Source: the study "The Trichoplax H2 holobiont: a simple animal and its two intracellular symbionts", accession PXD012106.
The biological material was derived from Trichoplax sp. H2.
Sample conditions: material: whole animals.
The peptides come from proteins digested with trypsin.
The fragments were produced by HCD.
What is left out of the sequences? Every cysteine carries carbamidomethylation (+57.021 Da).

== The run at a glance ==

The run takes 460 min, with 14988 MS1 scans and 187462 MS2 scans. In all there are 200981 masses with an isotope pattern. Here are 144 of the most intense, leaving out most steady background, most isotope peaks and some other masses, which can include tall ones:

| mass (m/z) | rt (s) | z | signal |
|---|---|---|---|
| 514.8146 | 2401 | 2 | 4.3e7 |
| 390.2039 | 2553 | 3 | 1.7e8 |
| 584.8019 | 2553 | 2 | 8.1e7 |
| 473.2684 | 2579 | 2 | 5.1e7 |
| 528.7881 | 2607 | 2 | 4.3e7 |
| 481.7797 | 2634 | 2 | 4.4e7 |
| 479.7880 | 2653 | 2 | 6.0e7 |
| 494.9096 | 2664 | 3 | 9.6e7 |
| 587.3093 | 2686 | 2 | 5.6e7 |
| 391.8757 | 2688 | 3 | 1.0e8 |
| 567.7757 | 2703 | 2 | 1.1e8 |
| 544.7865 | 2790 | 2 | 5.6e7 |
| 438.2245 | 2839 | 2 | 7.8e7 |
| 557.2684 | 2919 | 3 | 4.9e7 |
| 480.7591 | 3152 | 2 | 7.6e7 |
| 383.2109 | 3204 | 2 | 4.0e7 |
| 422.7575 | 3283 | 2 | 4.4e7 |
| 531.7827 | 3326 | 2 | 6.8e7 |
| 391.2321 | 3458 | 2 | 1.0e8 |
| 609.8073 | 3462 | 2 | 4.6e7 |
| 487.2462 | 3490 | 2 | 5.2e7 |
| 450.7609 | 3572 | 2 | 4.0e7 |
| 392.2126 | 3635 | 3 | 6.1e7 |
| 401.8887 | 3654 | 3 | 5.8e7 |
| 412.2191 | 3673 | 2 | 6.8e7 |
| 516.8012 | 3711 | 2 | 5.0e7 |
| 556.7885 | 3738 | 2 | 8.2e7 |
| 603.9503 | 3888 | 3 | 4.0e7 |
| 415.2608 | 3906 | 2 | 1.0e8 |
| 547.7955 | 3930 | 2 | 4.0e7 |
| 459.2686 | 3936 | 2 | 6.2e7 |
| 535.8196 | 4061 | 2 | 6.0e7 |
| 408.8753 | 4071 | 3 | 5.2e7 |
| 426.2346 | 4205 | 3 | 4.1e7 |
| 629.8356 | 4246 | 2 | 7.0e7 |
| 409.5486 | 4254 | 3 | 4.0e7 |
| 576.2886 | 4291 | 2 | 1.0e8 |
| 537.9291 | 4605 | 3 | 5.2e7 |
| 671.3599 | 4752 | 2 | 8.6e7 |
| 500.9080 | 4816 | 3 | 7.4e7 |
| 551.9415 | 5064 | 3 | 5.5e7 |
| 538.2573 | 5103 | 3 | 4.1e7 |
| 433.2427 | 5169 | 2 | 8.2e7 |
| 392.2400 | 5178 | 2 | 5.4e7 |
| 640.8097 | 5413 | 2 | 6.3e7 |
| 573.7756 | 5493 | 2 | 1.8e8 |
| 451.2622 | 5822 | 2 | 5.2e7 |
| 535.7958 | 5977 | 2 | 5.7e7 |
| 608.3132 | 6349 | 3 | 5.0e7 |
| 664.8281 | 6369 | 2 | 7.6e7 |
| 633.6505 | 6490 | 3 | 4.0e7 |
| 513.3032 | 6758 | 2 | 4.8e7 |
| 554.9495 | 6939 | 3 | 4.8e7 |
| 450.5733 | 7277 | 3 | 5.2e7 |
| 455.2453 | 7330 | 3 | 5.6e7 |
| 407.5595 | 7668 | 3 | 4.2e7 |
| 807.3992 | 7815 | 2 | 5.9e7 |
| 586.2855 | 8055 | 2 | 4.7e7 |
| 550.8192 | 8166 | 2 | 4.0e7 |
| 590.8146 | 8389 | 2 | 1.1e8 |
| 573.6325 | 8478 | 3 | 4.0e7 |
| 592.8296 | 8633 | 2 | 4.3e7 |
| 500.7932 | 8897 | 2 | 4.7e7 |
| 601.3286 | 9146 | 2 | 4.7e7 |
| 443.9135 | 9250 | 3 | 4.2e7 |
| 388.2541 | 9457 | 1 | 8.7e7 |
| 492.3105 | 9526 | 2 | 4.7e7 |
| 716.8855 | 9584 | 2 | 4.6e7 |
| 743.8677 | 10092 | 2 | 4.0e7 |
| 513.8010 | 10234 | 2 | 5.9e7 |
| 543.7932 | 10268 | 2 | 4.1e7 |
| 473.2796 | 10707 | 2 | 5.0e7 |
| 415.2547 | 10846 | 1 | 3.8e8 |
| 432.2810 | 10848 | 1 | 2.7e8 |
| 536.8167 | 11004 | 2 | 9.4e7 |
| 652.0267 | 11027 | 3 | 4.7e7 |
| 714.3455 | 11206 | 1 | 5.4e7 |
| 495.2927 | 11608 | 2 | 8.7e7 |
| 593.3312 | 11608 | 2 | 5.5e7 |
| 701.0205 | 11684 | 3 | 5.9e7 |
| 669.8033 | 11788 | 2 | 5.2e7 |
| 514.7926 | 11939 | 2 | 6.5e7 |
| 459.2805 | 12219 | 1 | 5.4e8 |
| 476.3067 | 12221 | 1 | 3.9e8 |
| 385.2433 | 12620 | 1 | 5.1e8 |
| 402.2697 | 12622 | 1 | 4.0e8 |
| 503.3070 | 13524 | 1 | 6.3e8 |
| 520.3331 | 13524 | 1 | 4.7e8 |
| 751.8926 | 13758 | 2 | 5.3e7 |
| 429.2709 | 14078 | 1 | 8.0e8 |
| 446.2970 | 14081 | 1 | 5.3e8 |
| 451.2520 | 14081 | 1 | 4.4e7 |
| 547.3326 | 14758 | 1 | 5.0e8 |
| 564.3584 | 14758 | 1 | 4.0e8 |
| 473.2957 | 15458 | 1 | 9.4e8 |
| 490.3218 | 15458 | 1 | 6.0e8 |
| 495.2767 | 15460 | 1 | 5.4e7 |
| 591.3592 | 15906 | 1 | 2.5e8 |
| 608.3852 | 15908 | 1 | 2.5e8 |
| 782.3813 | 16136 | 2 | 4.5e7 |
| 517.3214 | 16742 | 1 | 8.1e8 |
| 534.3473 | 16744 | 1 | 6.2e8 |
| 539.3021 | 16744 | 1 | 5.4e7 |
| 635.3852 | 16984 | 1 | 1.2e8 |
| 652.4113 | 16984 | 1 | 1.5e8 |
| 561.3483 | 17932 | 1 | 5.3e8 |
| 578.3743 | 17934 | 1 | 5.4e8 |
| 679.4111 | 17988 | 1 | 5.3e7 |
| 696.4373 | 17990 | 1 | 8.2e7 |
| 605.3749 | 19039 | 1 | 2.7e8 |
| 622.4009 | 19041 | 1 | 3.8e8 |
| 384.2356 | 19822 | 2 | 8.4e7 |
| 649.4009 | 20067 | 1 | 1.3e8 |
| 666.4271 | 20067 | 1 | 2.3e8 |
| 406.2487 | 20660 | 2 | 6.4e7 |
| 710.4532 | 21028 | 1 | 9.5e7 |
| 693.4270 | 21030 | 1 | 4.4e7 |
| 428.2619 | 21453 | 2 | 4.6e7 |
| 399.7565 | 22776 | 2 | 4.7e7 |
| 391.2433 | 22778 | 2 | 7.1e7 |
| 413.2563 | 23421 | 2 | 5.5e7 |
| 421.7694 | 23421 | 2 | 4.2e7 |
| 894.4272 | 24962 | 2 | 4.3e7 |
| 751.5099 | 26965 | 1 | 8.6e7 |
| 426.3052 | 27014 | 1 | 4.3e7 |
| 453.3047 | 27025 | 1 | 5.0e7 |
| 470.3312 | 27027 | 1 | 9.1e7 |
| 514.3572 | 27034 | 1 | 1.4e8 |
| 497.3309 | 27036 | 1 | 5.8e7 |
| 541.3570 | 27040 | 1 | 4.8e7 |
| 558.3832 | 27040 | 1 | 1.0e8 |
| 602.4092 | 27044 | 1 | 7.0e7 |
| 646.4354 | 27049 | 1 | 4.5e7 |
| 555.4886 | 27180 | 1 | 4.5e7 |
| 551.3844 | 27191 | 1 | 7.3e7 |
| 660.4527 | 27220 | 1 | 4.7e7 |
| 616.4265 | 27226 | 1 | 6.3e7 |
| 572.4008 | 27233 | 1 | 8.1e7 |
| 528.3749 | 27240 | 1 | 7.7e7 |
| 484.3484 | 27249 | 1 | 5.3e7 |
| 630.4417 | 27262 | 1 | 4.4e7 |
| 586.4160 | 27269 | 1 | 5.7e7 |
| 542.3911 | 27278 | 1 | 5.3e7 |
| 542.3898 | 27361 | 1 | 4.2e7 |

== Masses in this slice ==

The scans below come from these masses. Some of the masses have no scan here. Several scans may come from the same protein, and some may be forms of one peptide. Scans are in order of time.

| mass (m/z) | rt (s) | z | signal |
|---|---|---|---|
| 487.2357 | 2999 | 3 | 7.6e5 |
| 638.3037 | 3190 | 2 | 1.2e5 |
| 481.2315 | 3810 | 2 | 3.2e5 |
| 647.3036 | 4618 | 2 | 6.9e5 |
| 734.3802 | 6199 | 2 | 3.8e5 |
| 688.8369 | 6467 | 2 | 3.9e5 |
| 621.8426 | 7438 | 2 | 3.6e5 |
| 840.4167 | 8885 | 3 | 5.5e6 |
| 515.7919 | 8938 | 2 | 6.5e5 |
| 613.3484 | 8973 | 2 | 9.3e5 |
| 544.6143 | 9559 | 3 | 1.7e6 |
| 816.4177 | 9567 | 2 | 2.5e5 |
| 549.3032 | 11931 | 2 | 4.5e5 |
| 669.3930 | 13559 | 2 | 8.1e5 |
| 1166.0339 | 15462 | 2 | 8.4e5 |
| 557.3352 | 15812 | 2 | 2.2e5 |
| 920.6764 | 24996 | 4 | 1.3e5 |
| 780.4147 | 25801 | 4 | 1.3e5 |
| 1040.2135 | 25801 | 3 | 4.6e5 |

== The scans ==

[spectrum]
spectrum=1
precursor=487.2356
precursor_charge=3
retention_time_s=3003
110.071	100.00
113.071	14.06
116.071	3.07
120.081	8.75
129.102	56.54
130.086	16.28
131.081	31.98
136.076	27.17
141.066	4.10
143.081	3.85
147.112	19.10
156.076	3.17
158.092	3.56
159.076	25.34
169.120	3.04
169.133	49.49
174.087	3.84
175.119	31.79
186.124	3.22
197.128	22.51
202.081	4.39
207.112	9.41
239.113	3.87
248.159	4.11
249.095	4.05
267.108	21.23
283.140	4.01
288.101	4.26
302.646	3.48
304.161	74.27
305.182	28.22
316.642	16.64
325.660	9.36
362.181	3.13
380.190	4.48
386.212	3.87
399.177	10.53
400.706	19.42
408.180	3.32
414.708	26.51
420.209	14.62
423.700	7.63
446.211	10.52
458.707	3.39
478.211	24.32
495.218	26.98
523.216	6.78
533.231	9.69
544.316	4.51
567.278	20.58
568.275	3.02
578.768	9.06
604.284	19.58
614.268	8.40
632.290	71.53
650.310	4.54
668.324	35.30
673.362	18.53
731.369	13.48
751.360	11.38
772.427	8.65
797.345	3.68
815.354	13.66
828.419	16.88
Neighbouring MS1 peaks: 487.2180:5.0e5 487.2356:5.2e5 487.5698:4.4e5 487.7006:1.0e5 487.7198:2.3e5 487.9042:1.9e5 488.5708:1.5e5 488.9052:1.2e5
First choice: HELDHPVVNDER - near certain
From: Thioredoxin-like fold domain-containing protein (TRIADDRAFT_11855, B3S2S5, Trichoplax adhaerens)
Peak identities: 110.071 (immonium H); 158.092 (y1-NH3); 169.133 (int PV-CO); 175.119 (y1); 197.128 (int PV); 239.113 (a2); 249.095 (b2-H2O); 267.108 (b2); 304.161 (y2); 316.642 (b5 2+); 362.181 (b3-H2O); 380.190 (b3); 495.218 (b4); 533.231 (y4); 578.768 (b10 2+); 614.268 (b5-H2O); 731.369 (y6); 828.419 (y7)
Probably mixed in: GTM[Oxidation]TFDGTK/2 at m/z 487.22, with 147.112 (y1); 159.076 (b2); 248.159 (y2); 305.182 (y3); 420.209 (y4); 567.278 (y5); 668.324 (y6); 815.354 (y7)

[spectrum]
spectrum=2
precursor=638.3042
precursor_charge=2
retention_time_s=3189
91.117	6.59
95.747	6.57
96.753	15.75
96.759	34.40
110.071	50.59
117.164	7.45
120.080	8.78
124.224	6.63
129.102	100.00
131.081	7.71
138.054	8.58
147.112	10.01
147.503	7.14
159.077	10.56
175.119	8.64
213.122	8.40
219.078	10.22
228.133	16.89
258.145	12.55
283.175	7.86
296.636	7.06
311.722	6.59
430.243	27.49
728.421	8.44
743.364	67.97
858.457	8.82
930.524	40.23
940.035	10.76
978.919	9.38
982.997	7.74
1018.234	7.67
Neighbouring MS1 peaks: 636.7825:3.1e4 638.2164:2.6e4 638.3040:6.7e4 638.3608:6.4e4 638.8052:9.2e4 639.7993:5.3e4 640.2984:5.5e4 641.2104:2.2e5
First choice: SAVQM[Oxidation]PSEPGTR - likely
From: CCR4-NOT transcription complex subunit 1 (TRIADDRAFT_23606, B3RV73, Trichoplax adhaerens), if the peptide is right
Peak identities: 131.081 (a2); 159.077 (b2); 175.119 (y1); 258.145 (b3); 430.243 (y4); 743.364 (y7)

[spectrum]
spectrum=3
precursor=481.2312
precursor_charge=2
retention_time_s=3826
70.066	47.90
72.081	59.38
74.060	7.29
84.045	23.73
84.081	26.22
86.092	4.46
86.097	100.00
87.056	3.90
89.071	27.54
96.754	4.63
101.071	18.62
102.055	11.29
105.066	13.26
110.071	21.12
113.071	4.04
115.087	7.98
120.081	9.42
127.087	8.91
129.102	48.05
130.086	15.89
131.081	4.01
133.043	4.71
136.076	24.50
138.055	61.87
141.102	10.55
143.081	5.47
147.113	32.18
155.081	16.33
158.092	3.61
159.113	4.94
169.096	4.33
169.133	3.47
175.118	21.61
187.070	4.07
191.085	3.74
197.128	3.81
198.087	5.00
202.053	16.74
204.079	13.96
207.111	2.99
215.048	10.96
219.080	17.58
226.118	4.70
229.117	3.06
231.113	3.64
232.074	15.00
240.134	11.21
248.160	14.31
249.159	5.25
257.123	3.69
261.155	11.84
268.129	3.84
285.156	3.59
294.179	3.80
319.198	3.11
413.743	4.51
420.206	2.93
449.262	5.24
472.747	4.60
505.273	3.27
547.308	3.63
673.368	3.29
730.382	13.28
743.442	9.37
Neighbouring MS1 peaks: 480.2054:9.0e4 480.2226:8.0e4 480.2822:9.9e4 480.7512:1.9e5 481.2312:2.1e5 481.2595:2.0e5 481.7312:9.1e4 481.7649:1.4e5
First choice: ACGPAWTAK - likely
From: CCR4-NOT transcription complex subunit 1 (TRIADDRAFT_23606, B3RV73, Trichoplax adhaerens), if the peptide is right
Peak identities: 70.066 (immonium P); 74.060 (immonium T); 84.081 (immonium K-NH3); 129.102 (y1-H2O); 130.086 (y1-NH3); 133.043 (immonium C(cam)); 147.113 (y1); 204.079 (a2); 232.074 (b2); 319.198 (y3); 505.273 (y4); 673.368 (y6); 730.382 (y7)

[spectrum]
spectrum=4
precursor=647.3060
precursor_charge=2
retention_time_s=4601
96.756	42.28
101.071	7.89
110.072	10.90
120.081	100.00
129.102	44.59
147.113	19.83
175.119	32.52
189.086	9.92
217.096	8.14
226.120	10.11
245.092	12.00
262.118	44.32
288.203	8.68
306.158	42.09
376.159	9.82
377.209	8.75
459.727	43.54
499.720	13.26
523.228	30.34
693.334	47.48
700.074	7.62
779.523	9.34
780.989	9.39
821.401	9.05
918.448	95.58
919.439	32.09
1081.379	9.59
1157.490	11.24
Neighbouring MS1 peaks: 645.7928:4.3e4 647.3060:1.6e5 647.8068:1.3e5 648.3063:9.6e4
First choice: FNNPQGITCSR - near certain
From: Thioredoxin-like fold domain-containing protein (TRIADDRAFT_11855, B3S2S5, Trichoplax adhaerens)
Peak identities: 101.071 (immonium Q); 120.081 (immonium F); 175.119 (y1); 226.120 (int PQ); 245.092 (b2-NH3); 262.118 (b2); 376.159 (b3); 459.727 (y8 2+); 523.228 (y4); 693.334 (y6); 821.401 (y7); 918.448 (y8)

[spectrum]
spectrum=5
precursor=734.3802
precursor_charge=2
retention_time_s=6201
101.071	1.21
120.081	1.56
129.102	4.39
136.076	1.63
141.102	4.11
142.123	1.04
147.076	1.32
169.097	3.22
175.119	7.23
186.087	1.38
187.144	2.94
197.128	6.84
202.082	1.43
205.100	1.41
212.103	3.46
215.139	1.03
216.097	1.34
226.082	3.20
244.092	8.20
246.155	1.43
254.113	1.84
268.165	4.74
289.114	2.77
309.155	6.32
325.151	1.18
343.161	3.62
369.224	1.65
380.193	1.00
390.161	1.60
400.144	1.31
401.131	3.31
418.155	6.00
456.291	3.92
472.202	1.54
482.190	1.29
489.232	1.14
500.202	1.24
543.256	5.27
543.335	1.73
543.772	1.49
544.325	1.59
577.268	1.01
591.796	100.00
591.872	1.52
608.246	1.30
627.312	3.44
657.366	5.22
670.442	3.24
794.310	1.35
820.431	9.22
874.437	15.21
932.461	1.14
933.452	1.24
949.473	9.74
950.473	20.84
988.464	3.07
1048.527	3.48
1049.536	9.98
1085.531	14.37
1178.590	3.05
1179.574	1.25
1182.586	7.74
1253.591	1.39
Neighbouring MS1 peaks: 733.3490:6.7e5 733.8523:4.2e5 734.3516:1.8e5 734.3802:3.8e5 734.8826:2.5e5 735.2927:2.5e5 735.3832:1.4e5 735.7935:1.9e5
First choice: ITAPPNPSLNSNSR - near certain
From: Pre-rRNA-processing protein TSR1 homolog (TRIADDRAFT_527, B3RXV8, Trichoplax adhaerens)
Peak identities: 141.102 (int AP-CO); 169.097 (int AP); 175.119 (y1); 187.144 (a2); 197.128 (b2-H2O); 202.082 (int NS); 212.103 (int PN); 215.139 (b2); 268.165 (b3-H2O); 309.155 (int PPN); 380.193 (y7-H2O 2+); 577.268 (y5); 591.796 (y11 2+); 627.312 (y12 2+); 874.437 (y8); 1085.531 (y10); 1182.586 (y11)
Probably mixed in: SSNEVEYNSPIAR/2 at m/z 733.35, with 246.155 (y2); 289.114 (b3); 418.155 (b4); 456.291 (y4); 657.366 (y6); 820.431 (y7); 949.473 (y8)

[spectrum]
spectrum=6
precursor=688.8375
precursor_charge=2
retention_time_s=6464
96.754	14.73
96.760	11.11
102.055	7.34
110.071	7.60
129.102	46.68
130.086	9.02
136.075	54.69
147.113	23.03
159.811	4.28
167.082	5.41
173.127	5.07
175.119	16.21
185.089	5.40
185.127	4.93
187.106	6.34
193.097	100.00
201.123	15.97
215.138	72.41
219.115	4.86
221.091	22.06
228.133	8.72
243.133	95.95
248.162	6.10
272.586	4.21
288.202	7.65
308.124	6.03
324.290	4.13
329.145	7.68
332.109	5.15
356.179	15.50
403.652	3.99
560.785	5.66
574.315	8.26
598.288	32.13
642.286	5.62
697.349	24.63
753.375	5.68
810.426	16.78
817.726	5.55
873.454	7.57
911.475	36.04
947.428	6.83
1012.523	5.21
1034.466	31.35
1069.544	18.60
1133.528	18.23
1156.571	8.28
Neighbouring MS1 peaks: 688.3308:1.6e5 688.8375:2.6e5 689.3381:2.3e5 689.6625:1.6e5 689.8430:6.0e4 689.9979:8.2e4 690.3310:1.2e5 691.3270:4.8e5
First choice: GYSGTTLVSNSYK - near certain
From: Pre-rRNA-processing protein TSR1 homolog (TRIADDRAFT_527, B3RXV8, Trichoplax adhaerens)
Peak identities: 129.102 (y1-H2O); 130.086 (y1-NH3); 136.075 (immonium Y); 147.113 (y1); 187.106 (int VS); 193.097 (a2); 215.138 (int TL); 221.091 (b2); 308.124 (b3); 598.288 (y5); 697.349 (y6); 810.426 (y7); 911.475 (y8); 1012.523 (y9); 1069.544 (y10); 1156.571 (y11)

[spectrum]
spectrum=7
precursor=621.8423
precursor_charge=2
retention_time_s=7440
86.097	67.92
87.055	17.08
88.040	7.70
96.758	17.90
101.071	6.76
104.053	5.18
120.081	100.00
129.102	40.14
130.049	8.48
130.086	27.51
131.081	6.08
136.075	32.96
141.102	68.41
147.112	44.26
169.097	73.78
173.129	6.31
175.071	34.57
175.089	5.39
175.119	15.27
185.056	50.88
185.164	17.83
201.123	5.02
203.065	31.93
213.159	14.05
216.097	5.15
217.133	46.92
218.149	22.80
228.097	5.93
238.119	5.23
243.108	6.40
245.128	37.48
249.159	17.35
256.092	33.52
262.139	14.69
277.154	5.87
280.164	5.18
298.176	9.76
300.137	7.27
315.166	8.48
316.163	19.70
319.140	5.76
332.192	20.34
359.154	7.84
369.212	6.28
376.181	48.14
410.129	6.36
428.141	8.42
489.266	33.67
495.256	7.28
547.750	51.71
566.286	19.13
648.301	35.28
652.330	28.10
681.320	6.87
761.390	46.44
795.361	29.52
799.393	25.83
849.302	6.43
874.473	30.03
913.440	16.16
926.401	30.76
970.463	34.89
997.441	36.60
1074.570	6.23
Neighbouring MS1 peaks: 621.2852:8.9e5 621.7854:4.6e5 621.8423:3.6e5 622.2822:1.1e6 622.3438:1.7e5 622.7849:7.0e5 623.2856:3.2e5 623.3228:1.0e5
First choice: APSLLISQNSGR - very likely
From: CCR4-NOT transcription complex subunit 1 (TRIADDRAFT_23606, B3RV73, Trichoplax adhaerens)
Peak identities: 86.097 (immonium L/I); 87.055 (immonium N); 101.071 (immonium Q); 141.102 (a2); 169.097 (b2); 175.119 (y1); 238.119 (b3-H2O); 280.164 (int PSL-H2O); 298.176 (int PSL); 369.212 (b4); 648.301 (y6); 761.390 (y7); 874.473 (y8)
Probably mixed in: FPAMNDAYNAK/2 at m/z 621.28, with 147.112 (y1); 218.149 (y2); 245.128 (b2); 316.163 (b3); 332.192 (y3); 495.256 (y4); 681.320 (y6); 795.361 (y7); 926.401 (y8); 997.441 (y9)

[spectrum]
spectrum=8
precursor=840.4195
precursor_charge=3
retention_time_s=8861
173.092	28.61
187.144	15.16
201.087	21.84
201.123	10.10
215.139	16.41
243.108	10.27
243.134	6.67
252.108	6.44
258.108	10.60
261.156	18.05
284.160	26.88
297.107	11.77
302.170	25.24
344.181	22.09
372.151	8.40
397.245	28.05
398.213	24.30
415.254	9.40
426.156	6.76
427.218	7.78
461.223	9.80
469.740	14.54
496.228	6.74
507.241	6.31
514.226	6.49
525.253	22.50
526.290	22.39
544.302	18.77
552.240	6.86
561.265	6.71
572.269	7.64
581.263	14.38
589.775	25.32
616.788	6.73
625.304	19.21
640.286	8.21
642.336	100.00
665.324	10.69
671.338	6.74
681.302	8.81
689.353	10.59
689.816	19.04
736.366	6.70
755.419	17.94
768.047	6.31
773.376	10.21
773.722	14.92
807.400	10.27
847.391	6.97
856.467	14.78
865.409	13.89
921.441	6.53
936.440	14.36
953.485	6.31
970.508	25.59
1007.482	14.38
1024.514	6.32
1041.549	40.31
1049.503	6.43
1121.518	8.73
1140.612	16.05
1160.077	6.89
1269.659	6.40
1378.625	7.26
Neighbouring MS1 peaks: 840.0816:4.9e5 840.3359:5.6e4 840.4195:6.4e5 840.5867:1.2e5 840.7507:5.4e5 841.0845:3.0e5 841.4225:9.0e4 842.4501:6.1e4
First choice: no peptide assigned
Several fragments fit a peptide of similar m/z: AEPSEHTIAANQEVANTLPFHNK/3 at m/z 840.08, with 201.087 (b2); 261.156 (y2); 398.213 (y3); 642.336 (y5); 755.419 (y6); 856.467 (y7); 865.409 (b8); 936.440 (b9); 970.508 (y8); 1007.482 (b10); 1041.549 (y9); 1121.518 (b11); 1140.612 (y10); 1269.659 (y11); 1378.625 (b13)

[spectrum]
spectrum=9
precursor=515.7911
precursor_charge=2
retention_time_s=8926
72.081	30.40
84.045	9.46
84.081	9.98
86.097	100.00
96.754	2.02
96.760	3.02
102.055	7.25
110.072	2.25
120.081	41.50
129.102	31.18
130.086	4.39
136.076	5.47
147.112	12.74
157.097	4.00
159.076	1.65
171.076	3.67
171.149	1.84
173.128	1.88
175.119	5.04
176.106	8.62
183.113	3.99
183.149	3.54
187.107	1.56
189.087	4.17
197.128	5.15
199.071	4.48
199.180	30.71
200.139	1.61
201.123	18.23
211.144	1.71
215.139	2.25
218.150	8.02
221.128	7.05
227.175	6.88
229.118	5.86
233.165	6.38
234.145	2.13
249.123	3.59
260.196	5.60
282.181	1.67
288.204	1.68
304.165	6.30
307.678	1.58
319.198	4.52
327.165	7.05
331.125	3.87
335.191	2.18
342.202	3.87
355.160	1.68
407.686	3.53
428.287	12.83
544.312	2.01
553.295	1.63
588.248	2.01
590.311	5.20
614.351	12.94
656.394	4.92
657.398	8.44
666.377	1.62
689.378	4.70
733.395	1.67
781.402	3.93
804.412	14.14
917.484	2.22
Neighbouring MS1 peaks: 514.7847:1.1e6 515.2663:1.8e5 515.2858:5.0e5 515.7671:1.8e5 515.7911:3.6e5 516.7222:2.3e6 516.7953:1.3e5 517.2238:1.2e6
First choice: ILDVSQDLK - near certain
From: CCR4-NOT transcription complex subunit 1 (TRIADDRAFT_23606, B3RV73, Trichoplax adhaerens)
Peak identities: 72.081 (immonium V); 84.045 (immonium Q-NH3); 84.081 (immonium K-NH3); 86.097 (immonium L/I); 129.102 (y1-H2O); 130.086 (y1-NH3); 147.112 (y1); 187.107 (int VS); 199.180 (a2); 201.123 (int LD-CO); 227.175 (b2); 229.118 (int LD); 260.196 (y2); 331.125 (int SQD); 342.202 (b3); 590.311 (y5); 689.378 (y6); 804.412 (y7); 917.484 (y8)

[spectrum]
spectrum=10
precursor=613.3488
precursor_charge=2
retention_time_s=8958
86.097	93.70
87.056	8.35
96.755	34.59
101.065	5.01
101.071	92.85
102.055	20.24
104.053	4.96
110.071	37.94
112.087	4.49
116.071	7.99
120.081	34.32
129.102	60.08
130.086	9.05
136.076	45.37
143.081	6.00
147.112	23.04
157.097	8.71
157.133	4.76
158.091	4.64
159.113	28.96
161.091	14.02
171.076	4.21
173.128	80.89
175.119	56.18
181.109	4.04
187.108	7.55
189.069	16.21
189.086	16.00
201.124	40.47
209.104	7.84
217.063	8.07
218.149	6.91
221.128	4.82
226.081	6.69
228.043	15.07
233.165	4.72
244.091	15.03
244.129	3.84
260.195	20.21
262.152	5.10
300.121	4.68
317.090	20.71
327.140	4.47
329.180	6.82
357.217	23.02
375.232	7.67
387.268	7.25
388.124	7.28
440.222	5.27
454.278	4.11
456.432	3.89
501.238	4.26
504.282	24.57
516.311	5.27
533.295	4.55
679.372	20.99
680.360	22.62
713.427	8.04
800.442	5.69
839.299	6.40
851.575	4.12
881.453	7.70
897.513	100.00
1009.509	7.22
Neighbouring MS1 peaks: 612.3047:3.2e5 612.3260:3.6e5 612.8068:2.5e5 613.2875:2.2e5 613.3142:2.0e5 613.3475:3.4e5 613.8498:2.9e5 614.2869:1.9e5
First choice: SLQPSPQLLSR - near certain
From: CCR4-NOT transcription complex subunit 1 (TRIADDRAFT_23606, B3RV73, Trichoplax adhaerens)
Peak identities: 86.097 (immonium L/I); 101.071 (immonium Q); 112.087 (immonium R-NH3); 158.091 (y1-NH3); 173.128 (a2); 175.119 (y1); 201.124 (b2); 262.152 (y2); 329.180 (b3); 357.217 (y6 2+); 375.232 (y3); 504.282 (y9-H2O 2+); 713.427 (y6); 897.513 (y8)

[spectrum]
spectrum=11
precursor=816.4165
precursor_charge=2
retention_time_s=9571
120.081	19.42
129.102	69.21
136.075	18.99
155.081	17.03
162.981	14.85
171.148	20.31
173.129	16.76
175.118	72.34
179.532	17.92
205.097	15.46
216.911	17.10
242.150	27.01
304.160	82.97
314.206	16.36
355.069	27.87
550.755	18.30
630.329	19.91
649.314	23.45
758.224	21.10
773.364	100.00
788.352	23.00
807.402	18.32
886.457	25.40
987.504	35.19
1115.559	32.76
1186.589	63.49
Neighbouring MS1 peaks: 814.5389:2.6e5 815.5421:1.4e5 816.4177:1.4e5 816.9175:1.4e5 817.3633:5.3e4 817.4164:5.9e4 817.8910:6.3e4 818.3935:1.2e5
First choice: FGIQAQTIGHEFQR - near certain
From: Proteasome subunit beta type-3 (TRIADDRAFT_50102, B3RQH7, Trichoplax adhaerens)
Peak identities: 120.081 (immonium F); 175.118 (y1); 205.097 (b2); 242.150 (int IQ); 649.314 (y11-NH3 2+); 773.364 (y6); 807.402 (parent-H2O 2+); 886.457 (y7); 987.504 (y8); 1115.559 (y9); 1186.589 (y10)

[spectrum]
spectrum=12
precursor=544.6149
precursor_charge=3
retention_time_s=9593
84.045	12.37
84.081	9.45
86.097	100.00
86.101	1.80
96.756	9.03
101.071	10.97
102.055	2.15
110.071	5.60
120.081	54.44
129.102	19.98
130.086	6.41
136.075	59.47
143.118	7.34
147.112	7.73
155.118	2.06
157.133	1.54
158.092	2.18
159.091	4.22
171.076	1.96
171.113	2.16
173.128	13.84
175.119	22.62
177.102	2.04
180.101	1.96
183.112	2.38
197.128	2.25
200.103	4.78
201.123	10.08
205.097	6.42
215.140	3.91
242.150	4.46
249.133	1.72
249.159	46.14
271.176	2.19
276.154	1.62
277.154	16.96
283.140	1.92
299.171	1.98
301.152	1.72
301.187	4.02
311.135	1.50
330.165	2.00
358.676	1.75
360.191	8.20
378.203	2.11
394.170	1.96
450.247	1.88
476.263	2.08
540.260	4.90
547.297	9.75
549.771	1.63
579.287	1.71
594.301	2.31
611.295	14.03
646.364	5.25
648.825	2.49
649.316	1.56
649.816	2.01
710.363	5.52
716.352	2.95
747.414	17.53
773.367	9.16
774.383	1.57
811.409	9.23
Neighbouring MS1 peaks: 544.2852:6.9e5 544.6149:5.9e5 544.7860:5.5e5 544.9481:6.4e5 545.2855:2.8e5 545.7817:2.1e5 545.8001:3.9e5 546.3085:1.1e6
Same neutral mass as scan 11, in a different charge state and at about the same time. Shared peaks include that scan's b2, y1 and y6.
First choice: FGIQAQTIGHEFQR - very likely
From: Proteasome subunit beta type-3 (TRIADDRAFT_50102, B3RQH7, Trichoplax adhaerens)
Peak identities: 84.045 (immonium E-H2O); 86.097 (immonium L/I); 101.071 (immonium Q); 102.055 (immonium E); 110.071 (immonium H); 120.081 (immonium F); 158.092 (y1-NH3); 175.119 (y1); 177.102 (a2); 205.097 (b2); 283.140 (int AQT-H2O); 299.171 (int GIQ); 301.152 (int AQT); 358.676 (y5 2+); 450.247 (y3); 549.771 (y9-NH3 2+); 579.287 (y4); 648.825 (y11-H2O 2+); 649.316 (y11-NH3 2+); 649.816 (y11-NH3 2+ M+1); 716.352 (y5); 773.367 (y6)
Probably mixed in: YLTVAAM[Oxidation]FR/2 at m/z 544.28, with 277.154 (b2); 378.203 (b3); 540.260 (y4); 611.295 (y5); 710.363 (y6); 811.409 (y7)

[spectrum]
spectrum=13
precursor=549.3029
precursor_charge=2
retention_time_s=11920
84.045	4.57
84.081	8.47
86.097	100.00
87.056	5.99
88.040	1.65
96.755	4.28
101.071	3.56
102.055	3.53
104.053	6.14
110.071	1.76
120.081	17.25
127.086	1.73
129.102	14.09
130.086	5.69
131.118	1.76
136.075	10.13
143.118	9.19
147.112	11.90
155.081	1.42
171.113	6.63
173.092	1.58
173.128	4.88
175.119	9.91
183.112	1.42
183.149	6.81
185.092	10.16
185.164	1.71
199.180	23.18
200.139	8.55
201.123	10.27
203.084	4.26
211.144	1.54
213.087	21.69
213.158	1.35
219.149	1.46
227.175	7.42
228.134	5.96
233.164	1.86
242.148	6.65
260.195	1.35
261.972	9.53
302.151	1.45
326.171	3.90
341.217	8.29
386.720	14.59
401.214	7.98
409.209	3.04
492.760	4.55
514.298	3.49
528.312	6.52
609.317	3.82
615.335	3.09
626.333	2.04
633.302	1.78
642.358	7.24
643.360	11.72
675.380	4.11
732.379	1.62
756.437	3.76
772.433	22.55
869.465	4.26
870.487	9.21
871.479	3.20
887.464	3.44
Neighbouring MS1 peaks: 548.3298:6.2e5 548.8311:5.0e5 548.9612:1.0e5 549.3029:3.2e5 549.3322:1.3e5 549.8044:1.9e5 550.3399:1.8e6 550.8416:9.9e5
First choice: LPDPFGPNLK - near certain
From: CCR4-NOT transcription complex subunit 1 (TRIADDRAFT_23606, B3RV73, Trichoplax adhaerens)
Peak identities: 84.081 (immonium K-NH3); 86.097 (immonium L/I); 87.056 (immonium N); 88.040 (immonium D); 120.081 (immonium F); 127.086 (int GP-CO); 129.102 (y1-H2O); 130.086 (y1-NH3); 147.112 (y1); 155.081 (int GP); 183.149 (a2); 185.092 (int PD-CO); 200.139 (int NL-CO); 211.144 (b2); 213.087 (int PD); 228.134 (int NL); 260.195 (y2); 302.151 (int PFG); 326.171 (b3); 386.720 (y7 2+); 492.760 (y9 2+); 528.312 (y5); 675.380 (y6); 772.433 (y7); 887.464 (y8)
Probably mixed in: LLNIQIPER/2 at m/z 548.33, with 175.119 (y1); 227.175 (b2); 341.217 (b3); 401.214 (y3); 514.298 (y4); 642.358 (y5)

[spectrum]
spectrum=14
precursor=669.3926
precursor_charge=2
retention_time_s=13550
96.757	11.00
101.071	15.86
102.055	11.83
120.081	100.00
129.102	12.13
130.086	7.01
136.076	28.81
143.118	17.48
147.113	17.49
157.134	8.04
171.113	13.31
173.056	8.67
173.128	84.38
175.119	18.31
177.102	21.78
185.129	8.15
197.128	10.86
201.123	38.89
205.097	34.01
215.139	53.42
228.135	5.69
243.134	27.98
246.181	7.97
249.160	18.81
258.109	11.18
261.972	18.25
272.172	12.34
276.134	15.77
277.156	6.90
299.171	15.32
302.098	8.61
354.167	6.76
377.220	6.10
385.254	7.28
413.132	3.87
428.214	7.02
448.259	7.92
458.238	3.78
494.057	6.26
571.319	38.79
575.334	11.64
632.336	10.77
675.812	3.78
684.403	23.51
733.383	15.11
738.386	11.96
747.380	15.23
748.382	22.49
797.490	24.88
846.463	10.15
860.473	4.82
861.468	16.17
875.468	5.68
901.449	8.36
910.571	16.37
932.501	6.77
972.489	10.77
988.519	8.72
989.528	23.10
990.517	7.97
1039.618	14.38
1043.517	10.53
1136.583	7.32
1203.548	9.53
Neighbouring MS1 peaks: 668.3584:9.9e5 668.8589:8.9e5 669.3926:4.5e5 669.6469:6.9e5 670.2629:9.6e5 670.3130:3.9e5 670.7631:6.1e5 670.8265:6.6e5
First choice: AVQELLLPVAER - near certain
From: CCR4-NOT transcription complex subunit 1 (TRIADDRAFT_23606, B3RV73, Trichoplax adhaerens)
Peak identities: 101.071 (immonium Q); 102.055 (immonium E); 143.118 (a2); 171.113 (b2); 175.119 (y1); 299.171 (b3); 428.214 (b4); 571.319 (y5); 575.334 (y10-H2O 2+); 684.403 (y6); 797.490 (y7); 910.571 (y8); 1039.618 (y9)
Probably mixed in: SLFGAINANAMVK/2 at m/z 668.36, with 147.113 (y1); 201.123 (b2); 246.181 (y2); 377.220 (y3); 448.259 (y4); 747.380 (y7); 988.519 (y10)

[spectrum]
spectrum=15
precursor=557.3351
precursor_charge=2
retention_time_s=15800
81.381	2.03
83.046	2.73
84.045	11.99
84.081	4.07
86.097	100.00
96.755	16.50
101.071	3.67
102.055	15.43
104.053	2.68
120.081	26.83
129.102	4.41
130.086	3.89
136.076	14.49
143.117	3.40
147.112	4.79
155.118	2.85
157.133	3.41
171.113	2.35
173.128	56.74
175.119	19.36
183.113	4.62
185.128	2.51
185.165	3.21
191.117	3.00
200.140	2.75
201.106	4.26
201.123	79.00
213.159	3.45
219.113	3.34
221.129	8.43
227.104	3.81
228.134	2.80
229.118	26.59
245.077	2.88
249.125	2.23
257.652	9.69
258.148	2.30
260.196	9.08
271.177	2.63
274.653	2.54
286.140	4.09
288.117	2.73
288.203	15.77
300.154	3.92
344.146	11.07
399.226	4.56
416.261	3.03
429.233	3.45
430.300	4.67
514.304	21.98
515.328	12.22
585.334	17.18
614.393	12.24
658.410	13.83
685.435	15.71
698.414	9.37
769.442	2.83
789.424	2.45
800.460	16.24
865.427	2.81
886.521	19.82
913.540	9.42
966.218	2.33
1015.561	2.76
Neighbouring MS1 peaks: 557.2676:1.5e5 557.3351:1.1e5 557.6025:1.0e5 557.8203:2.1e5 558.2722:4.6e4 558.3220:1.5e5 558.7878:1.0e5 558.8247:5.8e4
First choice: SLLDAVVQIR - near certain
From: CCR4-NOT transcription complex subunit 1 (TRIADDRAFT_23606, B3RV73, Trichoplax adhaerens)
Peak identities: 84.045 (immonium Q-NH3); 86.097 (immonium L/I); 101.071 (immonium Q); 143.117 (int AV-CO); 171.113 (int AV); 173.128 (a2); 175.119 (y1); 183.113 (b2-H2O); 200.140 (int VQ-CO); 201.123 (b2); 228.134 (int VQ); 271.177 (y2-NH3); 286.140 (int DAV); 288.203 (y2); 300.154 (int LDA); 399.226 (int LDAV); 416.261 (y3); 429.233 (b4); 515.328 (y4); 614.393 (y5); 685.435 (y6); 698.414 (b7); 800.460 (y7); 913.540 (y8)
Probably mixed in: VEDIIDGLLK/2 at m/z 557.82, with 147.112 (y1); 229.118 (b2); 260.196 (y2); 344.146 (b3); 430.300 (y4); 658.410 (y6); 886.521 (y8); 1015.561 (y9)

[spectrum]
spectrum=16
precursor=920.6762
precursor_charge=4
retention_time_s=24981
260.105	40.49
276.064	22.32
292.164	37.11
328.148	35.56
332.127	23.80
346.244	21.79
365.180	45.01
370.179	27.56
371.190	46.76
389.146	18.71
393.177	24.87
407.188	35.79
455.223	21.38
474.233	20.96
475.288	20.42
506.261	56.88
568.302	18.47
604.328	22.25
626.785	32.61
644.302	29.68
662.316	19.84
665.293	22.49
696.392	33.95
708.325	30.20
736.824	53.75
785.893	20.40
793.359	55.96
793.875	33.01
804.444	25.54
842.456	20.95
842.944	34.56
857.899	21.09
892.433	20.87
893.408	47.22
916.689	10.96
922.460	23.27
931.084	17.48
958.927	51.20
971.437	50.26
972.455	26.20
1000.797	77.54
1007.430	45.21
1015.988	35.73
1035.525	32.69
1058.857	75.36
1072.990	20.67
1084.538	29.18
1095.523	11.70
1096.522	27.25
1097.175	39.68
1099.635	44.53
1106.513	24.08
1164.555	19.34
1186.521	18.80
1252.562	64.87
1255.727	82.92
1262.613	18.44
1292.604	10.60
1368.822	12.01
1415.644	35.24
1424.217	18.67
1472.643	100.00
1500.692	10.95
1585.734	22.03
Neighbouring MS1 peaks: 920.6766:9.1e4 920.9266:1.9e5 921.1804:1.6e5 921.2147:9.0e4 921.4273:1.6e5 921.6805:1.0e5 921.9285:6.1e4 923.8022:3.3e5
First choice: STGFSSIPIKDELCDIMAEIGYGCCASIEEAKK - near certain
From: CCR4-NOT transcription complex subunit 1 (TRIADDRAFT_23606, B3RV73, Trichoplax adhaerens)
Peak identities: 276.064 (int CD); 332.127 (int MAE); 346.244 (y3); 365.180 (a4); 371.190 (int AEIG); 389.146 (int LCD); 393.177 (b4); 475.288 (y4); 604.328 (y5); 626.785 (y11 2+); 662.316 (b7-H2O); 696.392 (int PIKDEL); 708.325 (y12 2+); 736.824 (y13 2+); 793.359 (y14 2+); 804.444 (y7); 857.899 (y15 2+); 893.408 (y16 2+); 958.927 (y17 2+); 1000.797 (y26 3+); 1035.525 (y9); 1072.990 (y19 2+); 1095.523 (b20-H2O 2+); 1096.522 (y29 3+); 1164.555 (y31 3+); 1252.562 (y11); 1262.613 (b12); 1415.644 (y12); 1472.643 (y13); 1500.692 (y26 2+); 1585.734 (y14)

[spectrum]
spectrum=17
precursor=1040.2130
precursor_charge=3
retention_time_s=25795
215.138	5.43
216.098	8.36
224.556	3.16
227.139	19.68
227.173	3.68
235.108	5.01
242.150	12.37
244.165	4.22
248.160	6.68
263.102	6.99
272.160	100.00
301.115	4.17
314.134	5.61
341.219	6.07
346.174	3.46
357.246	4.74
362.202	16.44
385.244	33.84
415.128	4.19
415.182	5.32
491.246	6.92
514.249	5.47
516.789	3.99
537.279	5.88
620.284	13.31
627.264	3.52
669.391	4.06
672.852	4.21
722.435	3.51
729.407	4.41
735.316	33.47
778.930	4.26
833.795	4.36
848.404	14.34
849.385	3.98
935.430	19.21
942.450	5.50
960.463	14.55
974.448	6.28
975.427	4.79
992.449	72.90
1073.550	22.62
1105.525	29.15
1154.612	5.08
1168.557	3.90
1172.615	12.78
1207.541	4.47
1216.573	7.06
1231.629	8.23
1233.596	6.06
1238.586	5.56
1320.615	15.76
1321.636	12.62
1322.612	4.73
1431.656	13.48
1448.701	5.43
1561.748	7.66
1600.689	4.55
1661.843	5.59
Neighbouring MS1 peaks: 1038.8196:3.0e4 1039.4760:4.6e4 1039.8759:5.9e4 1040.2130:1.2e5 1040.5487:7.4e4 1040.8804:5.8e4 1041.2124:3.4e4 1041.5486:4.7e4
First choice: SAILPTDTVTTMLIVLQSQLGSIDEENTK via the M+1 peak - near certain
From: CCR4-NOT transcription complex subunit 1 (TRIADDRAFT_23606, B3RV73, Trichoplax adhaerens)
Peak identities: 216.098 (int QS); 227.173 (int IL); 242.150 (int LQ); 244.165 (a3); 248.160 (y2); 272.160 (b3); 314.134 (int PTD); 341.219 (int VLQ); 357.246 (a4); 362.202 (y3); 385.244 (b4); 415.182 (int PTDT); 491.246 (y4); 514.249 (int PTDTV); 620.284 (y5); 735.316 (y6); 848.404 (y7); 935.430 (y8); 974.448 (y9-H2O); 975.427 (y9-NH3); 992.449 (y9); 1105.525 (y10); 1216.573 (y11-NH3); 1231.629 (b12); 1233.596 (y11); 1320.615 (y12); 1431.656 (y13-NH3); 1448.701 (y13); 1561.748 (y14)

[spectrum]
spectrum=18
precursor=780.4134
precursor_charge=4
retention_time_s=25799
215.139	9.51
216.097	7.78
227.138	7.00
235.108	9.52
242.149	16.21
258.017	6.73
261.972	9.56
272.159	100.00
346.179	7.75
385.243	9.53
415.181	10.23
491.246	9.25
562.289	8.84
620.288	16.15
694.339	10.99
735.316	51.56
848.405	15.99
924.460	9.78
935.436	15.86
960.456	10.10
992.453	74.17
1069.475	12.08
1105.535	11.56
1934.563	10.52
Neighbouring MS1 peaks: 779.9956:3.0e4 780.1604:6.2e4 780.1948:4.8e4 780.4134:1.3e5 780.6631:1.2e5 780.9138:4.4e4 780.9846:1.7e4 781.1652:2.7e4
First choice: SAILPTDTVTTMLIVLQSQLGSIDEENTK via the M+1 peak - very likely
From: CCR4-NOT transcription complex subunit 1 (TRIADDRAFT_23606, B3RV73, Trichoplax adhaerens)
Peak identities: 216.097 (int QS); 242.149 (int LQ); 272.159 (b3); 346.179 (int TML); 385.243 (b4); 415.181 (int PTDT); 491.246 (y4); 620.288 (y5); 735.316 (y6); 848.405 (y7); 935.436 (y8); 992.453 (y9); 1105.535 (y10)

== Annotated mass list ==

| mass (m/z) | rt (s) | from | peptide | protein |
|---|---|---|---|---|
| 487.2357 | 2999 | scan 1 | HELDHPVVNDER | Thioredoxin-like fold domain-containing protein (B3S2S5) |
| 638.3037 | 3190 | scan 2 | SAVQM[Oxidation]PSEPGTR (uncertain) | CCR4-NOT transcription complex subunit 1 (B3RV73), if the peptide is right |
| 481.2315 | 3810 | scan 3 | ACGPAWTAK (uncertain) | CCR4-NOT transcription complex subunit 1 (B3RV73), if the peptide is right |
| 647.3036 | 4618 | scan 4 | FNNPQGITCSR | Thioredoxin-like fold domain-containing protein (B3S2S5) |
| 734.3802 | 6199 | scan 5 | ITAPPNPSLNSNSR | Pre-rRNA-processing protein TSR1 homolog (B3RXV8) |
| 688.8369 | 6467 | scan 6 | GYSGTTLVSNSYK | Pre-rRNA-processing protein TSR1 homolog (B3RXV8) |
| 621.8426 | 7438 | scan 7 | APSLLISQNSGR | CCR4-NOT transcription complex subunit 1 (B3RV73) |
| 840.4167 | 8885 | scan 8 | not assigned | - |
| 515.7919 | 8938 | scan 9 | ILDVSQDLK | CCR4-NOT transcription complex subunit 1 (B3RV73) |
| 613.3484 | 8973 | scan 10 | SLQPSPQLLSR | CCR4-NOT transcription complex subunit 1 (B3RV73) |
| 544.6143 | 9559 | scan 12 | FGIQAQTIGHEFQR | Proteasome subunit beta type-3 (B3RQH7) |
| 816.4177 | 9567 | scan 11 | FGIQAQTIGHEFQR | Proteasome subunit beta type-3 (B3RQH7) |
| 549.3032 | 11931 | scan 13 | LPDPFGPNLK | CCR4-NOT transcription complex subunit 1 (B3RV73) |
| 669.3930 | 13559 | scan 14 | AVQELLLPVAER | CCR4-NOT transcription complex subunit 1 (B3RV73) |
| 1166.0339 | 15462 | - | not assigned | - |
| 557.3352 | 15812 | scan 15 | SLLDAVVQIR | CCR4-NOT transcription complex subunit 1 (B3RV73) |
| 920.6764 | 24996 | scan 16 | STGFSSIPIKDELCDIMAEIGYGCCASIEEAKK | CCR4-NOT transcription complex subunit 1 (B3RV73) |
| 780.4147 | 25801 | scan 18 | SAILPTDTVTTMLIVLQSQLGSIDEENTK via the M+1 peak | CCR4-NOT transcription complex subunit 1 (B3RV73) |
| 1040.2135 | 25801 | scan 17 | SAILPTDTVTTMLIVLQSQLGSIDEENTK via the M+1 peak | CCR4-NOT transcription complex subunit 1 (B3RV73) |

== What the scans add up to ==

- Scans 1 and 4: 2 peptides of Thioredoxin-like fold domain-containing protein (TRIADDRAFT_11855, B3S2S5, Trichoplax adhaerens). These scans cover residues 84-95 and 226-236 of its 507 residues.
- Scans 5 and 6: 2 peptides of Pre-rRNA-processing protein TSR1 homolog (TRIADDRAFT_527, B3RXV8, Trichoplax adhaerens). These scans cover residues 116-128 and 300-313 of its 773 residues.
- Scans 7, 9, 10, 13, 14, 15, 16, 17 and 18: 8 peptides of CCR4-NOT transcription complex subunit 1 (TRIADDRAFT_23606, B3RV73, Trichoplax adhaerens). These scans cover residues 104-114, 242-274, 556-564, 620-631, 636-664, 1276-1287, 1519-1528 and 1998-2007 of its 2242 residues. Scans 2 and 3 may belong here too.